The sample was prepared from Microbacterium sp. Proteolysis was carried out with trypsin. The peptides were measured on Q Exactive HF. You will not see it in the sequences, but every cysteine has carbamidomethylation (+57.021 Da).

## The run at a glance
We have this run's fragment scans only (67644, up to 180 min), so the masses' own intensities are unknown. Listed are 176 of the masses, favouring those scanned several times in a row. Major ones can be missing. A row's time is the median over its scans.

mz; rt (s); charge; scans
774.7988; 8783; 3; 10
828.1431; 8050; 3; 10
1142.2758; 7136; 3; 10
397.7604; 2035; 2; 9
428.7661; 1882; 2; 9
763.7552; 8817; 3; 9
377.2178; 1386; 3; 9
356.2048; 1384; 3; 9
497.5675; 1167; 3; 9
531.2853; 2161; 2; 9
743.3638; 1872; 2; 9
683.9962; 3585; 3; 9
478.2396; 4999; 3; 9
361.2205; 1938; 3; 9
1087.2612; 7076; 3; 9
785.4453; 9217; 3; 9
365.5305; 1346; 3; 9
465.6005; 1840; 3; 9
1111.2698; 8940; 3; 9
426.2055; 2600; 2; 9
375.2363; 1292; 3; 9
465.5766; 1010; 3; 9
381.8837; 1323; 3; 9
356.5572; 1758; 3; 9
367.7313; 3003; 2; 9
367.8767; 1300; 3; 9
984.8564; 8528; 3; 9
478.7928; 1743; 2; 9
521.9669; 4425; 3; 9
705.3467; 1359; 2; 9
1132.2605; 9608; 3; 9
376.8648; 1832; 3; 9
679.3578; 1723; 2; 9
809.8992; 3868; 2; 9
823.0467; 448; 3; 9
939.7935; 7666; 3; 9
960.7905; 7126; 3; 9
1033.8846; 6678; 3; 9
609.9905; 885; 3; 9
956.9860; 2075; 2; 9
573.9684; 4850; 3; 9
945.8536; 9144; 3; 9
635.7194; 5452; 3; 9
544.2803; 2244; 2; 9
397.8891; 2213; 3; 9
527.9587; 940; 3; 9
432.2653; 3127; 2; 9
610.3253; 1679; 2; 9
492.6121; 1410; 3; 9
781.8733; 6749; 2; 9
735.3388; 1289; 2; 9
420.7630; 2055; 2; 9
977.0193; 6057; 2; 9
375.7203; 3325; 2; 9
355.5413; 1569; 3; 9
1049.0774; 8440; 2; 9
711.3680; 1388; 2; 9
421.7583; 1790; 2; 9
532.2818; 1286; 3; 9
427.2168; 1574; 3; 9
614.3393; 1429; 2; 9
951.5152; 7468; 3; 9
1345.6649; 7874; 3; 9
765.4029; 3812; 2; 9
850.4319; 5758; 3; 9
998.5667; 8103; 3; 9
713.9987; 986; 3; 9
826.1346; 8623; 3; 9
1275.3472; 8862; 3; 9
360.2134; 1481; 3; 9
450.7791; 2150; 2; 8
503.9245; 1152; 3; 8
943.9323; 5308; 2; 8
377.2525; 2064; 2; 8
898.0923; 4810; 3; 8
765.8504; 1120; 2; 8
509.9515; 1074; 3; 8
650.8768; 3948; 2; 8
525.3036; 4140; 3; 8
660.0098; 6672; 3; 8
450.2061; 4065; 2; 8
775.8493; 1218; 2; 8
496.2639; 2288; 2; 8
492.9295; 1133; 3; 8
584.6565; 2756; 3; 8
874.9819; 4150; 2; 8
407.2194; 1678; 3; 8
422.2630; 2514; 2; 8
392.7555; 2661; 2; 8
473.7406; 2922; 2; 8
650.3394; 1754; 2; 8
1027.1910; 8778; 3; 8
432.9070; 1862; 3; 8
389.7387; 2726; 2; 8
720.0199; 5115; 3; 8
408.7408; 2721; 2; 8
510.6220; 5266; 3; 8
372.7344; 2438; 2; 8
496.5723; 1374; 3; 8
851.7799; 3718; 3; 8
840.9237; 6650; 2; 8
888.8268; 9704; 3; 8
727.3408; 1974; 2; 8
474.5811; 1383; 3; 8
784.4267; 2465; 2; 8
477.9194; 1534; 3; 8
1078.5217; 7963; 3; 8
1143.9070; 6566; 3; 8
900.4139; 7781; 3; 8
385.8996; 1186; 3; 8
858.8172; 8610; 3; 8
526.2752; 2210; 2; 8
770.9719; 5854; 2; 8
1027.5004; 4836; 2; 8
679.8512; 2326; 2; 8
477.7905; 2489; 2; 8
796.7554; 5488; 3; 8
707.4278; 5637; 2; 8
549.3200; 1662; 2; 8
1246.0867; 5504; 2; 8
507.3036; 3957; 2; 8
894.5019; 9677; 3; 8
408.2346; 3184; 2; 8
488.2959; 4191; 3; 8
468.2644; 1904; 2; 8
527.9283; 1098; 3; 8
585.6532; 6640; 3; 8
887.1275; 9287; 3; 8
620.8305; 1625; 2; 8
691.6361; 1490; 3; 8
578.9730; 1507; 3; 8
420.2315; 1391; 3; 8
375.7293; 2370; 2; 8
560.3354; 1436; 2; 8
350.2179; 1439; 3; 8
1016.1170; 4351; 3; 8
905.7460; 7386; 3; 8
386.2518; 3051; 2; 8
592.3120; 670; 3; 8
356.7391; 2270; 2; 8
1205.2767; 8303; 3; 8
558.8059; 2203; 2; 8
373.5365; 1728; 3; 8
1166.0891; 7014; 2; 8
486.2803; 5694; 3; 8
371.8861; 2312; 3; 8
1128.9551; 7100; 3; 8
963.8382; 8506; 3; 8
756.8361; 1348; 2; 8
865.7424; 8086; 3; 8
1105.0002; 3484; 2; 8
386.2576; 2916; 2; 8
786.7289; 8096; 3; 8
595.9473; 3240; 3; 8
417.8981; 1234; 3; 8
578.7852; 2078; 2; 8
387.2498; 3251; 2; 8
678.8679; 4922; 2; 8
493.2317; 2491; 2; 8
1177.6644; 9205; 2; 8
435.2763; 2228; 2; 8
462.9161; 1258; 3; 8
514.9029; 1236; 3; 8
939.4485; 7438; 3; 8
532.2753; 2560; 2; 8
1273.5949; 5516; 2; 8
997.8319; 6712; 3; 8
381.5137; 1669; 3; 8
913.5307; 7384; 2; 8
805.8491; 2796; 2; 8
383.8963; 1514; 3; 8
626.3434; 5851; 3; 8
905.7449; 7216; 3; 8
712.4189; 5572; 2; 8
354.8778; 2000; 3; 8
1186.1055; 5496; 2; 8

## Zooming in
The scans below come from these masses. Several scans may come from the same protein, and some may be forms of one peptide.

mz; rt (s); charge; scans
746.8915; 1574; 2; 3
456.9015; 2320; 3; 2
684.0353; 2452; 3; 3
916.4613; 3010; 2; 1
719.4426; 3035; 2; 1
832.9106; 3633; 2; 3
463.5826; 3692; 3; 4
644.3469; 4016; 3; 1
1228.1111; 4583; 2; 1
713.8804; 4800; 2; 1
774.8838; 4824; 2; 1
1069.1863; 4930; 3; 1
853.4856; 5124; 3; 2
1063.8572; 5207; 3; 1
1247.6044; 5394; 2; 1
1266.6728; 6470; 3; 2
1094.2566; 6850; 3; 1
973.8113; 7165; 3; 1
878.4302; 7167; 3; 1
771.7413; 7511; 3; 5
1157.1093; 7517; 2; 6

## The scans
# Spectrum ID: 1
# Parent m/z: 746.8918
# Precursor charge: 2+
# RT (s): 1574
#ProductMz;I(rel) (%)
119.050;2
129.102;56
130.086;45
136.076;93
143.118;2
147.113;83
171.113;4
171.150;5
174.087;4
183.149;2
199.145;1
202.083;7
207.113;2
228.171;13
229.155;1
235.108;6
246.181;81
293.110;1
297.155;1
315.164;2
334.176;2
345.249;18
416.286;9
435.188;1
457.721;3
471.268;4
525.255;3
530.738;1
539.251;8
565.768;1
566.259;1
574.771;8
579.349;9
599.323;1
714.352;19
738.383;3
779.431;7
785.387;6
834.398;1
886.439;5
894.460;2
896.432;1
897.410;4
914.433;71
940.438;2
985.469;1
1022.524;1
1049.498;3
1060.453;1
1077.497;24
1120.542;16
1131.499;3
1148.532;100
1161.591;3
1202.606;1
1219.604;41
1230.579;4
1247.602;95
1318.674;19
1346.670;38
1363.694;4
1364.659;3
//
Call: NSIRQDAEYAVVK
Conf.: high
From: 50S ribosomal protein L10 (rplJ, A0ACD4B453, Microbacterium maritypicum)
Annotation: 1148.532: b10, 1247.602: b11, 136.076: imm. Y, 147.113: y1, 246.181: y2, 914.433: b8, 129.102: y1-H2O, 130.086: y1-NH3, 1219.604: a11, 1346.670: b12, 1077.497: b9, 1318.674: a12, 714.352: b6, 345.249: y3, 1120.542: a10, 228.171: y2-H2O, 579.349: y5, 416.286: y4, 539.251: b9 2+, 574.771: b10 2+, 202.083: b2, 779.431: y7, 235.108: internal YA, 785.387: b7, 886.439: a8, 171.150: internal VV-CO, 174.087: a2, 897.410: b8-NH3, 1230.579: b11-NH3, 171.113: internal AV, 471.268: b4, 1131.499: b10-NH3, 738.383: prec-NH3 2+, 457.721: b8 2+, 1049.498: a9, 1161.591: y10-NH3, 334.176: internal YAV, 894.460: y8, 143.118: internal AV-CO, 207.113: internal YA-CO, 315.164: b3, 1022.524: y9, 229.155: y2-NH3, 566.259: b10-NH3 2+, 599.323: b5, 199.145: internal VV, 297.155: b3-H2O, 435.188: internal AEYA, 530.738: b9-NH3 2+, 565.768: b10-H2O 2+

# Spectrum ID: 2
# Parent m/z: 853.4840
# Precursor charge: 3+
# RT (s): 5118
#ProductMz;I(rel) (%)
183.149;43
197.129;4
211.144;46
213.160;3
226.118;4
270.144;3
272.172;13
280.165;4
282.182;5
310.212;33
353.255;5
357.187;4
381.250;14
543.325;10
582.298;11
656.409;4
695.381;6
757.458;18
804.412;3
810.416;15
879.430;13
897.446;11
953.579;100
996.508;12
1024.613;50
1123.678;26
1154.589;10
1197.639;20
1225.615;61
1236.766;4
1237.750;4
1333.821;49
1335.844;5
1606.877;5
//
Call: REAPQIDSVTGAPLVAPVTLASLPR
Conf.: high
Annotation: 953.579: y9, 1225.615: b12, 1024.613: y10, 1333.821: y13, 211.144: internal PL, 183.149: internal PL-CO, 310.212: internal PLV, 1123.678: y11, 757.458: y7, 810.416: b7, 381.250: internal APLV, 879.430: b8-H2O, 272.172: y2, 996.508: b9, 582.298: b5, 897.446: b8, 1154.589: b11, 543.325: y5, 695.381: b6, 282.182: internal APL, 197.129: internal PV, 656.409: y6, 1236.766: y12, 357.187: b3, 226.118: internal PQ, 213.160: internal LV

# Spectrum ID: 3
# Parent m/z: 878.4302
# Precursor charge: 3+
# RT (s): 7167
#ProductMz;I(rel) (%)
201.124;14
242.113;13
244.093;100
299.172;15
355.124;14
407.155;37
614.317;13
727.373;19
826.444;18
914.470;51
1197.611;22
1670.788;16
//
Call: DGAYIATSAIADTSVEEIVHQMVGR
Conf.: fairly high
Annotation: 244.093: b3, 407.155: b4, 1197.611: y10, 727.373: y6, 826.444: y7, 1670.788: y15

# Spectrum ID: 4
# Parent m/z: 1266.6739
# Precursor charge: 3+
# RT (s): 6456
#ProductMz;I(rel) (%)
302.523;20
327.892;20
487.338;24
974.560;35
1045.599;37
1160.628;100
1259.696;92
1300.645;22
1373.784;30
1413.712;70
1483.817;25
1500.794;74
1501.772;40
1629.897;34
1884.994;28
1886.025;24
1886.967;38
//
Call: IANSQEKDATELISPESVAALQQLVDAGTLTDKLAR selected as M+2
Conf.: low
Annotation: 1160.628: y11, 1259.696: y12, 1413.712: b13, 1045.599: y10, 974.560: y9, 1483.817: y14-NH3, 487.338: y4, 1300.645: b12

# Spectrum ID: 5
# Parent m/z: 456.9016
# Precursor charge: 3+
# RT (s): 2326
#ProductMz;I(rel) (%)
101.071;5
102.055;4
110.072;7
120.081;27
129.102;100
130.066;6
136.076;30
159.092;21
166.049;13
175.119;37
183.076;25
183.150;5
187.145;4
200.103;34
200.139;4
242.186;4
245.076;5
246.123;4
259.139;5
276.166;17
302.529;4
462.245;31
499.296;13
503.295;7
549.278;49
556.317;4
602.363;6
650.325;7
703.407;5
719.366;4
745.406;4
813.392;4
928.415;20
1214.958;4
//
Call: AQLKDYTSWTR
Conf.: high
Annotation: 549.278: y4, 175.119: y1, 200.103: b2, 462.245: y3, 136.076: imm. Y, 183.076: b2-NH3, 159.092: imm. W, 928.415: y7, 276.166: y2, 650.325: y5, 259.139: y2-NH3, 101.071: imm. Q, 719.366: b6, 813.392: y6, 242.186: internal LK

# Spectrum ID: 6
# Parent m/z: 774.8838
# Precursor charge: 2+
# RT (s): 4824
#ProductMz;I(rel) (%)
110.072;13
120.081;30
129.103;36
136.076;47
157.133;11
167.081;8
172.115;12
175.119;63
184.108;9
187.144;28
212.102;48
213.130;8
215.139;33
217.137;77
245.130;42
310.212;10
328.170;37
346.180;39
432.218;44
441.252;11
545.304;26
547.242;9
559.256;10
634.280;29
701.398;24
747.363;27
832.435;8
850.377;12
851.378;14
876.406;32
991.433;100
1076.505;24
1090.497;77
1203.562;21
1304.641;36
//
Call: MLTLVDELSDQER
Conf.: high
Annotation: 991.433: y8, 217.137: a2, 1090.497: y9, 175.119: y1, 432.218: y3, 245.130: b2, 346.180: b3, 328.170: b3-H2O, 1304.641: y11, 215.139: internal LT, 876.406: y7, 634.280: y5, 187.144: internal LT-CO, 747.363: y6, 441.252: b4-H2O, 547.242: y4
Likely interfering peptide: M(ox)PSAVGYQPNLADEMGVLQER, charge 3, m/z 774.37; its peaks: 545.304: y4, 559.256: b6, 701.398: y6, 832.435: y7, 850.377: b8, 1076.505: y9

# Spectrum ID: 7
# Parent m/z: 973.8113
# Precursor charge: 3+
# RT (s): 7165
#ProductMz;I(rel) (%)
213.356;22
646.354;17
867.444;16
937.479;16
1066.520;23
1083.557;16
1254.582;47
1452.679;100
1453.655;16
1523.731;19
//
Call: AAGIETIDALAGAIEAPTGMNADTFETLR
Conf.: low
Annotation: 1452.679: y13, 1254.582: y11, 1066.520: y9, 1523.731: y14, 1083.557: b12

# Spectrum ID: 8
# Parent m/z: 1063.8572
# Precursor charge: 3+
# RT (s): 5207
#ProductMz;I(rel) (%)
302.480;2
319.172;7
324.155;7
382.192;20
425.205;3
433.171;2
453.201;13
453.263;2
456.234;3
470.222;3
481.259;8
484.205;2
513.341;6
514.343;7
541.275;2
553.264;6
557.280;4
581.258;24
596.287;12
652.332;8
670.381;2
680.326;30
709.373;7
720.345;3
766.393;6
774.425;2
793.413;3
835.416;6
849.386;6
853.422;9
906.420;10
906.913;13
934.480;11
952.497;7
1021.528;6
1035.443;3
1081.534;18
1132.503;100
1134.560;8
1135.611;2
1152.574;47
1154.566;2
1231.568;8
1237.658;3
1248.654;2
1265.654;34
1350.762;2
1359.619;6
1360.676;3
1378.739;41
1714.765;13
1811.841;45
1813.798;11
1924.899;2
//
Call: MIHVDLGSVEAILPPEEQVPGEEYTHGSR
Conf.: high
Annotation: 1132.503: y10, 1152.574: b11, 1811.841: y16, 1378.739: b13, 1265.654: b12, 680.326: y12 2+, 581.258: internal PPEEQ, 382.192: b3, 1081.534: b10, 906.913: y16 2+ 13C, 1714.765: y15, 453.201: internal PPEE, 596.287: b5, 934.480: b9-H2O, 906.420: y16 2+, 853.422: b8, 481.259: b4, 1231.568: y11, 1134.560: b11-H2O, 952.497: b9, 319.172: y3, 324.155: internal PPE, 709.373: b6, 849.386: y7, 835.416: b8-H2O, 766.393: b7, 1359.619: y12, 557.280: y5, 1035.443: y9, 456.234: y4, 1237.658: a12, 720.345: y6, 453.263: a4, 1924.899: y17, 541.275: b10 2+, 484.205: internal PEEQ

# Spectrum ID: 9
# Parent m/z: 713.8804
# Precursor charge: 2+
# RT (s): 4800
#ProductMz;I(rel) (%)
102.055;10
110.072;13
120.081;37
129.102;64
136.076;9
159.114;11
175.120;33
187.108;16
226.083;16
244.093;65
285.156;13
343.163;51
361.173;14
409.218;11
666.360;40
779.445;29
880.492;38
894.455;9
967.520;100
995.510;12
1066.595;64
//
Call: SSSVVSTLSSAVFR
Conf.: fairly high
From: ABC-F family ATP-binding cassette domain-containing protein (PWF71_11235, A0AAJ5SI41, Microbacterium maritypicum)
Annotation: 967.520: y9, 244.093: b3-H2O, 1066.595: y10, 343.163: b4-H2O, 666.360: y6, 880.492: y8, 120.081: imm. F, 175.120: y1, 779.445: y7, 187.108: internal SV, 361.173: b4, 159.114: internal SV-CO

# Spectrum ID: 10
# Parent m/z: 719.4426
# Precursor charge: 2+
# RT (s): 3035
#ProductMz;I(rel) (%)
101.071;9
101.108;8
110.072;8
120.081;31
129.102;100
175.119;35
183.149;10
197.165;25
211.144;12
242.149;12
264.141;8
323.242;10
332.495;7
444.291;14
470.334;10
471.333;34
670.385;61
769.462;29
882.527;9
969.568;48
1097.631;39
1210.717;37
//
Call: KVIQSLVPEGIVR
Conf.: high
Annotation: 670.385: y6, 969.568: y9, 1097.631: y10, 1210.717: y11, 175.119: y1, 769.462: y7, 444.291: y4, 211.144: b2-NH3, 242.149: internal IQ, 323.242: b3-H2O, 101.071: imm. Q, 882.527: y8, 101.108: a1

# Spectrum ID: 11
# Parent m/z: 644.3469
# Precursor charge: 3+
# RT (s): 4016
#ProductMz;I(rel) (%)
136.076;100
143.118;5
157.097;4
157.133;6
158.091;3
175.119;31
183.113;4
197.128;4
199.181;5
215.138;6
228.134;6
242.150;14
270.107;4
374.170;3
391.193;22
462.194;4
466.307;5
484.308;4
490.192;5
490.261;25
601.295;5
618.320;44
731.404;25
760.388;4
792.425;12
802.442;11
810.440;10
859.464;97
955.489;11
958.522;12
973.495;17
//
Call: ELKLPGDGYVGAIQVSER
Conf.: high
From: SbsA Ig-like domain-containing protein (MLI01_21550, A0A4Y4BA20, Microbacterium maritypicum)
Annotation: 136.076: imm. Y, 859.464: y8, 618.320: y5, 175.119: y1, 731.404: y6, 490.261: y4, 391.193: y3, 973.495: b9, 242.150: internal IQ, 958.522: y9, 792.425: b8-H2O, 802.442: y7, 955.489: b9-H2O, 810.440: b8, 215.138: a2, 228.134: internal QV, 466.307: b4-H2O, 601.295: y5-NH3, 490.192: internal PGDGY, 484.308: b4, 157.097: internal VG, 270.107: internal PGD, 374.170: y3-NH3, 158.091: y1-NH3

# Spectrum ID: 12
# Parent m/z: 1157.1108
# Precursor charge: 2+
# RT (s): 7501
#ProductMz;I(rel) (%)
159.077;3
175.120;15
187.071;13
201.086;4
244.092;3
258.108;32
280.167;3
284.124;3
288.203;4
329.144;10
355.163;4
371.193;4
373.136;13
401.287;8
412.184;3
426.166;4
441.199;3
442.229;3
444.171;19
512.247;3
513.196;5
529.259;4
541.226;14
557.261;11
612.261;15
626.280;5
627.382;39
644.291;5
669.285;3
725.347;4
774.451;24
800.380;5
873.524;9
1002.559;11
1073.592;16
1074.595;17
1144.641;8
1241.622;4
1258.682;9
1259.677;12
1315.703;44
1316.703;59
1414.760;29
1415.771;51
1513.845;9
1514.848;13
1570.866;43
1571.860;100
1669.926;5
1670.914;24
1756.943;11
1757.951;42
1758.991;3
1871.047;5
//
Call: DAGEALSVGVVGNAAEVFPELLR
Conf.: high
Annotation: 1316.703: y12 13C, 1315.703: y12, 1570.866: y15, 627.382: y5, 258.108: internal AGE, 1414.760: y13, 774.451: y6, 444.171: b5, 1074.595: y9 13C, 1073.592: y9, 175.120: y1, 1514.848: y14 13C, 373.136: b4, 187.071: b2, 1259.677: y11 13C, 1002.559: y8, 557.261: b6, 1756.943: y17, 329.144: internal AGEA, 1258.682: y11, 1513.845: y14, 873.524: y7, 1144.641: y10, 401.287: y3, 626.280: b7-H2O, 1669.926: y16, 644.291: b7, 800.380: b9, 201.086: internal EA, 725.347: b8-H2O, 288.203: y2, 529.259: a6, 371.193: internal GEAL, 426.166: b5-H2O, 244.092: b3, 159.077: a2

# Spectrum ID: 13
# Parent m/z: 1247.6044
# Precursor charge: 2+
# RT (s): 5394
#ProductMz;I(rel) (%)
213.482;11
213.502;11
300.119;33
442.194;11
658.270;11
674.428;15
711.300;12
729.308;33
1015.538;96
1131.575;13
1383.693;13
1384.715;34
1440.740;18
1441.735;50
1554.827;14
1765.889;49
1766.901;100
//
Call: TDAPSDAAPDLGPGVDPEDLATTLR
Conf.: fairly high
Annotation: 1766.901: y17 13C, 1015.538: y9, 1765.889: y17, 729.308: b8, 300.119: internal PSD, 1440.740: y14, 674.428: y6, 1383.693: y13, 711.300: b8-H2O, 442.194: internal PSDAA, 658.270: b7

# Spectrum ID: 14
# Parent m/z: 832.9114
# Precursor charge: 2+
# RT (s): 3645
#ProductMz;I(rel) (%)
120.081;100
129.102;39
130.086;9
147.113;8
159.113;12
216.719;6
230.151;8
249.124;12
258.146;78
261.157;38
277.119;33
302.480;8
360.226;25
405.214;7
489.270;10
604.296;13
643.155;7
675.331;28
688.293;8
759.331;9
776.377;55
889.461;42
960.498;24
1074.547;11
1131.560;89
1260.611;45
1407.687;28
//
Call: SGIFEGNALTADEVNK
Conf.: high
From: 50S ribosomal protein L10 (rplJ, A0ACD4B453, Microbacterium maritypicum)
Annotation: 120.081: imm. F, 1131.560: y11, 258.146: b3, 776.377: y7, 1260.611: y12, 889.461: y8, 129.102: y1-H2O, 261.157: y2, 277.119: internal FE, 675.331: y6, 1407.687: y13, 360.226: y3, 960.498: y9, 604.296: y5, 249.124: internal FE-CO, 1074.547: y10, 489.270: y4, 130.086: y1-NH3, 759.331: b8-NH3, 147.113: y1, 230.151: a3, 688.293: b7-NH3, 405.214: b4

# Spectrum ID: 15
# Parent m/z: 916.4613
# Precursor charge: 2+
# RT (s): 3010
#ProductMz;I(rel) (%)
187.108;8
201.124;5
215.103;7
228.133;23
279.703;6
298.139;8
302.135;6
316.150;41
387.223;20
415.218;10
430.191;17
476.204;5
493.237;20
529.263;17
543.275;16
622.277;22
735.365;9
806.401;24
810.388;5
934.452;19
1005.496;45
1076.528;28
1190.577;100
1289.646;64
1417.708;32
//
Call: ISDVQVNAAQAIESSGSR
Conf.: high
From: SbsA Ig-like domain-containing protein (MLI01_21550, A0A4Y4BA20, Microbacterium maritypicum)
Annotation: 1190.577: y12, 1289.646: y13, 1005.496: y10, 316.150: b3, 1417.708: y14, 1076.528: y11, 806.401: y8, 228.133: internal VQ, 622.277: y6, 387.223: a4, 493.237: y5, 934.452: y9, 430.191: internal SDVQ, 543.275: b5, 415.218: b4, 735.365: y7, 187.108: internal DV-CO, 298.139: b3-H2O, 215.103: internal DV, 302.135: internal SDV, 810.388: b8-NH3, 476.204: y5-NH3, 201.124: b2

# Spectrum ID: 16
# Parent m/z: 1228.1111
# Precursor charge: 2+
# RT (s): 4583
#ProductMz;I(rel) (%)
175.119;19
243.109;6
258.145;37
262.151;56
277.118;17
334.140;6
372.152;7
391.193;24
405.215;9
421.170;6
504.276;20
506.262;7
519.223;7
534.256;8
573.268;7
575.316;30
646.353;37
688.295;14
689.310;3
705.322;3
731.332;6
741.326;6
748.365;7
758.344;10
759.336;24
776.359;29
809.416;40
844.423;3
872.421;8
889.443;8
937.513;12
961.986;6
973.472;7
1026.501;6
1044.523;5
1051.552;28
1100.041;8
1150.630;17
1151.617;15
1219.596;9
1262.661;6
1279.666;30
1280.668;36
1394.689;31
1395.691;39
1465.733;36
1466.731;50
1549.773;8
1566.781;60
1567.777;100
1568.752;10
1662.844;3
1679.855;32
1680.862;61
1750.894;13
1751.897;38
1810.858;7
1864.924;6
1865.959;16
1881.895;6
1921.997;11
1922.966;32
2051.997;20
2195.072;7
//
Against scan 14, this peptide measures about 790.40 Da heavier. Recurring here: that scan's b3 and b4. Shifted by that mass: scan 14's y1 to 937.513 (y8 here), y2 to 1051.552 (y9 here), y3 to 1150.630 (y10 here), y4 to 1279.666 (y11 here), y5 to 1394.689 (y12 here).
Call: SGIFEGNALTADEVNKYAALESR
Conf.: high
From: 50S ribosomal protein L10 (rplJ, A0ACD4B453, Microbacterium maritypicum)
Annotation: 1567.777: y14 13C, 1680.862: y15 13C, 1566.781: y14, 262.151: y2, 1466.731: y13 13C, 809.416: y7, 1395.691: y12 13C, 258.145: b3, 646.353: y6, 1465.733: y13, 1280.668: y11 13C, 1679.855: y15, 1394.689: y12, 575.316: y5, 1279.666: y11, 776.359: b8, 1051.552: y9, 391.193: y3, 759.336: b8-NH3, 504.276: y4, 175.119: y1, 277.118: internal FE, 1150.630: y10, 688.295: b7-NH3, 1750.894: y16, 937.513: y8, 758.344: b8-H2O, 1219.596: prec-NH3 2+, 405.215: b4, 889.443: b9, 534.256: b5, 872.421: b9-NH3, 573.268: b6-H2O, 506.262: a5, 748.365: a8, 372.152: internal EGNA, 973.472: b10-NH3, 334.140: internal FEG, 1864.924: y17, 243.109: internal GNA, 1662.844: y15-NH3, 705.322: b7

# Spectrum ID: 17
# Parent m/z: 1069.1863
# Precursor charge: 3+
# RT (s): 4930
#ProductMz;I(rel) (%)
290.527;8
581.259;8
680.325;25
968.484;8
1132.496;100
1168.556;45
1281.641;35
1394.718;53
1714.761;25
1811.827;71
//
Relative to scan 8, this peptide measures about 15.99 Da heavier. Recurring here: scan 8's y10, y12 2+, y15 and y16. Shifted by that mass: that scan's b9 to 968.484, b11 to 1168.556, b12 to 1281.641, b13 to 1394.718.
Call: M(ox)IHVDLGSVEAILPPEEQVPGEEYTHGSR
Conf.: fairly high
Annotation: 1132.496: y10, 1811.827: y16, 1394.718: b13, 1168.556: b11, 1281.641: b12, 1714.761: y15, 680.325: y12 2+, 968.484: b9

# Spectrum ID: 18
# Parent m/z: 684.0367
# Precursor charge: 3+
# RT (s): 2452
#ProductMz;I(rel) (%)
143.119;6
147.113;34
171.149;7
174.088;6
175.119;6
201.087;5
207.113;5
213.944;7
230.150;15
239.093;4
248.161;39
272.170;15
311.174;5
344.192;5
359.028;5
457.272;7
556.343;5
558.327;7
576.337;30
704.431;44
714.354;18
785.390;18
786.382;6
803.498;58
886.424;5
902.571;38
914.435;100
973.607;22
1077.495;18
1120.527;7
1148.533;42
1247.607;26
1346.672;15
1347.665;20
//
Compared with scan 1, this peptide measures about 557.32 Da heavier. Shared peaks include scan 1's b6, b7, b8, b9, b10, b11, b12 and y1. Shifted by that mass: scan 1's y2 to 803.498 (y7 here), y3 to 902.571 (y8 here), y4 to 973.607 (y9 here).
Call: NSIRQDAEYAVVKNTLTK
Conf.: high
From: 50S ribosomal protein L10 (rplJ, A0ACD4B453, Microbacterium maritypicum)
Annotation: 914.435: b8, 803.498: y7, 704.431: y6, 1148.533: b10, 248.161: y2, 902.571: y8, 147.113: y1, 576.337: y5, 1247.607: b11, 973.607: y9, 1347.665: b12 13C, 714.354: b6, 1077.495: b9, 785.390: b7, 230.150: y2-H2O, 1346.672: b12, 558.327: y5-H2O, 174.088: a2, 201.087: internal AE, 344.192: internal KNT

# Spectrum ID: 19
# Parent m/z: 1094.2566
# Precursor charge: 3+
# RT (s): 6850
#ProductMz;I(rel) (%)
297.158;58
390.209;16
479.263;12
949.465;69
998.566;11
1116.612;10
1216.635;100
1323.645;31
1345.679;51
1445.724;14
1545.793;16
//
Call: VILTANQALADIDPAQVTVEPAVPFTVDASGR selected as M+2
Conf.: low
From: SbsA Ig-like domain-containing protein (MLI01_21550, A0A4Y4BA20, Microbacterium maritypicum), if the peptide is right
Annotation: 1216.635: y12, 949.465: y9, 297.158: internal PAQ, 1345.679: y13, 390.209: y4, 1545.793: y15

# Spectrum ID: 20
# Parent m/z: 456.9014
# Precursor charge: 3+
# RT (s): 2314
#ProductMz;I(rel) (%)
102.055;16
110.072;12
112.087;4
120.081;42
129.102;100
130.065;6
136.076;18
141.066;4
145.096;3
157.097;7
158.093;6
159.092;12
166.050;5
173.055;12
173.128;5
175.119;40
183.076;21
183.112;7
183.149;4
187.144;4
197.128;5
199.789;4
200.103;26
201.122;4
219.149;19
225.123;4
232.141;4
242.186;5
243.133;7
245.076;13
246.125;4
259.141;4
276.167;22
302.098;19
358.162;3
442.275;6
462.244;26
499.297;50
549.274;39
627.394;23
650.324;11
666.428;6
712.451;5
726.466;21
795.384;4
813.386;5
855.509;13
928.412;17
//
The same precursor as scan 5 and at about the same time. The peaks in common include that scan's b2, y1, y2, y3, y4, y5, y6 and y7.
Call: AQLKDYTSWTR
Conf.: high
Annotation: 175.119: y1, 549.274: y4, 200.103: b2, 462.244: y3, 276.167: y2, 183.076: b2-NH3, 136.076: imm. Y, 928.412: y7, 159.092: imm. W, 650.324: y5, 158.093: y1-NH3, 813.386: y6, 259.141: y2-NH3, 112.087: imm. R-NH3

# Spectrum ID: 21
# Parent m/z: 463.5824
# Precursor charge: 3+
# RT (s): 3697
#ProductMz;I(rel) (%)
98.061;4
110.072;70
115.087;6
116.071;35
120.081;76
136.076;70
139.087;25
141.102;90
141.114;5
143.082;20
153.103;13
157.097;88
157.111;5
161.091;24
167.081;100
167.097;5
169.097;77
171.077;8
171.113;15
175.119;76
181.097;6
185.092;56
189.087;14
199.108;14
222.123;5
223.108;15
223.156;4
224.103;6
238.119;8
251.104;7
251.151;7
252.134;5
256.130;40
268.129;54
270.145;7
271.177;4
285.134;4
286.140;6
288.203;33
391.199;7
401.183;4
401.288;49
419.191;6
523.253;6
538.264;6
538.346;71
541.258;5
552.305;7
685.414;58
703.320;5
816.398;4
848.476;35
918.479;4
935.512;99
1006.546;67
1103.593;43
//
Call: PSTPASYFHLLR
Conf.: fairly high
From: Multifunctional oxoglutarate decarboxylase/oxoglutarate dehydrogenase thiamine pyrophosphate-binding subunit/dihydrolipoyllysine-residue succinyltransferase subunit (NMQ05_11185, A0ACD4B2P6, Microbacterium maritypicum)
Annotation: 167.081: b2-H2O, 935.512: y7, 141.102: internal PA-CO, 157.097: a2, 169.097: internal PA, 120.081: imm. F, 175.119: y1, 538.346: y4, 136.076: imm. Y, 110.072: imm. H, 1006.546: y8, 685.414: y5, 185.092: b2, 268.129: b3-H2O, 401.288: y3, 1103.593: y9, 256.130: internal PAS, 848.476: y6, 288.203: y2, 161.091: internal ST-CO, 171.113: internal TP-CO, 223.108: internal SY-CO, 189.087: internal ST, 199.108: internal TP, 238.119: internal PAS-H2O, 171.077: internal ST-H2O, 270.145: internal TPA, 251.151: internal HL, 552.305: y9 2+, 251.104: internal SY, 286.140: b3, 523.253: b6-H2O, 419.191: internal PASY, 181.097: internal TP-H2O, 252.134: internal TPA-H2O, 541.258: b6, 703.320: internal PASYFH, 285.134: internal FH, 223.156: internal HL-CO, 918.479: y7-NH3, 271.177: y2-NH3

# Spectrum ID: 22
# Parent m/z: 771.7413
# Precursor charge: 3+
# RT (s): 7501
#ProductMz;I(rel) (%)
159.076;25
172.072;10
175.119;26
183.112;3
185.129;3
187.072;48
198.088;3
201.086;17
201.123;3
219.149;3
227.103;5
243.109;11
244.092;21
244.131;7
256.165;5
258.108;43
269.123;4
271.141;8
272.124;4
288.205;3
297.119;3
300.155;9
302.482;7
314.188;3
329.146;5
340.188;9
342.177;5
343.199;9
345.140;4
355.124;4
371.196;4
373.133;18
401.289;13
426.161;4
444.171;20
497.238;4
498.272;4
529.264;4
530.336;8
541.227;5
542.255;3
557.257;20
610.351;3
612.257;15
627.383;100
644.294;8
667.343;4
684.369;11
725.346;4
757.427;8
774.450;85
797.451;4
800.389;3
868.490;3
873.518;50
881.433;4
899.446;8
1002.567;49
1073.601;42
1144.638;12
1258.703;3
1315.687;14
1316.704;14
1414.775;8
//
Same neutral mass as scan 12, at another charge and at about the same time. Shared peaks include scan 12's y6, y7, y8, y9, y10, y11, y12 and y13.
Call: DAGEALSVGVVGNAAEVFPELLR
Conf.: high
Annotation: 627.383: y5, 774.450: y6, 873.518: y7, 1002.567: y8, 187.072: b2, 258.108: internal AGE, 1073.601: y9, 175.119: y1, 159.076: a2, 244.092: b3, 557.257: b6, 444.171: b5, 373.133: b4, 201.086: internal EA, 1315.687: y12, 401.289: y3, 1144.638: y10, 243.109: internal GNA, 172.072: internal GN, 340.188: internal PEL, 300.155: internal AEV, 343.199: internal SVGV, 757.427: y14 2+, 899.446: b10, 644.294: b7, 271.141: internal VGN, 530.336: y4, 1414.775: y13, 244.131: internal SVG, 342.177: internal VGNA, 329.146: internal AGEA, 256.165: internal VGV, 227.103: internal PE, 355.124: b4-H2O, 529.264: a6, 272.124: internal AAE, 725.346: b8-H2O, 345.140: a4, 426.161: b5-H2O, 371.196: internal GEAL, 881.433: b10-H2O, 800.389: b9, 610.351: y5-NH3, 183.112: internal LS-H2O, 288.205: y2, 185.129: internal AL, 1258.703: y11, 201.123: internal LS

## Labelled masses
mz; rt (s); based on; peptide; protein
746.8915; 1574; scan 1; NSIRQDAEYAVVK; rplJ
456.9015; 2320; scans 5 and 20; AQLKDYTSWTR; -
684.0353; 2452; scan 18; NSIRQDAEYAVVKNTLTK; rplJ
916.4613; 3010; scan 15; ISDVQVNAAQAIESSGSR; SbsA Ig-like domain-containing protein (A0A4Y4BA20)
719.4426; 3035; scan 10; KVIQSLVPEGIVR; -
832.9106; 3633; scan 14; SGIFEGNALTADEVNK; rplJ
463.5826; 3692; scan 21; PSTPASYFHLLR; Multifunctional oxoglutarate decarboxylase/oxoglutarate dehydrogenase thiamine pyrophosphate-binding subunit/dihydrolipoyllysine-residue succinyltransferase subunit (A0ACD4B2P6)
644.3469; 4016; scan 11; ELKLPGDGYVGAIQVSER; SbsA Ig-like domain-containing protein (A0A4Y4BA20)
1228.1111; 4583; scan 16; SGIFEGNALTADEVNKYAALESR; rplJ
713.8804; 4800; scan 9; SSSVVSTLSSAVFR; ABC-F family ATP-binding cassette domain-containing protein (A0AAJ5SI41)
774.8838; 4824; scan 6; MLTLVDELSDQER; -
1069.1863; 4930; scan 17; M(ox)IHVDLGSVEAILPPEEQVPGEEYTHGSR; -
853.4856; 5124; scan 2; REAPQIDSVTGAPLVAPVTLASLPR; -
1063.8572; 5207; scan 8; MIHVDLGSVEAILPPEEQVPGEEYTHGSR; -
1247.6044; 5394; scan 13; TDAPSDAAPDLGPGVDPEDLATTLR; -
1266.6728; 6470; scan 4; IANSQEKDATELISPESVAALQQLVDAGTLTDKLAR selected as M+2 (uncertain); -
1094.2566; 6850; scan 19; VILTANQALADIDPAQVTVEPAVPFTVDASGR selected as M+2 (uncertain); SbsA Ig-like domain-containing protein (A0A4Y4BA20), if the peptide is right
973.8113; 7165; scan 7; AAGIETIDALAGAIEAPTGMNADTFETLR (uncertain); -
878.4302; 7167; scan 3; DGAYIATSAIADTSVEEIVHQMVGR; -
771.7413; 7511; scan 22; DAGEALSVGVVGNAAEVFPELLR; -
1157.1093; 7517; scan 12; DAGEALSVGVVGNAAEVFPELLR; -

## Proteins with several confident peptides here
- Scans 1, 14, 16 and 18: 4 peptides of 50S ribosomal protein L10 (rplJ, A0ACD4B453, Microbacterium maritypicum). These scans cover residues 39-56 and 105-127 of its 162 residues.
- Scans 11 and 15: 2 peptides of SbsA Ig-like domain-containing protein (MLI01_21550, A0A4Y4BA20, Microbacterium maritypicum). These scans cover residues 212-229 and 372-389 of its 633 residues. Scan 19 may belong here too.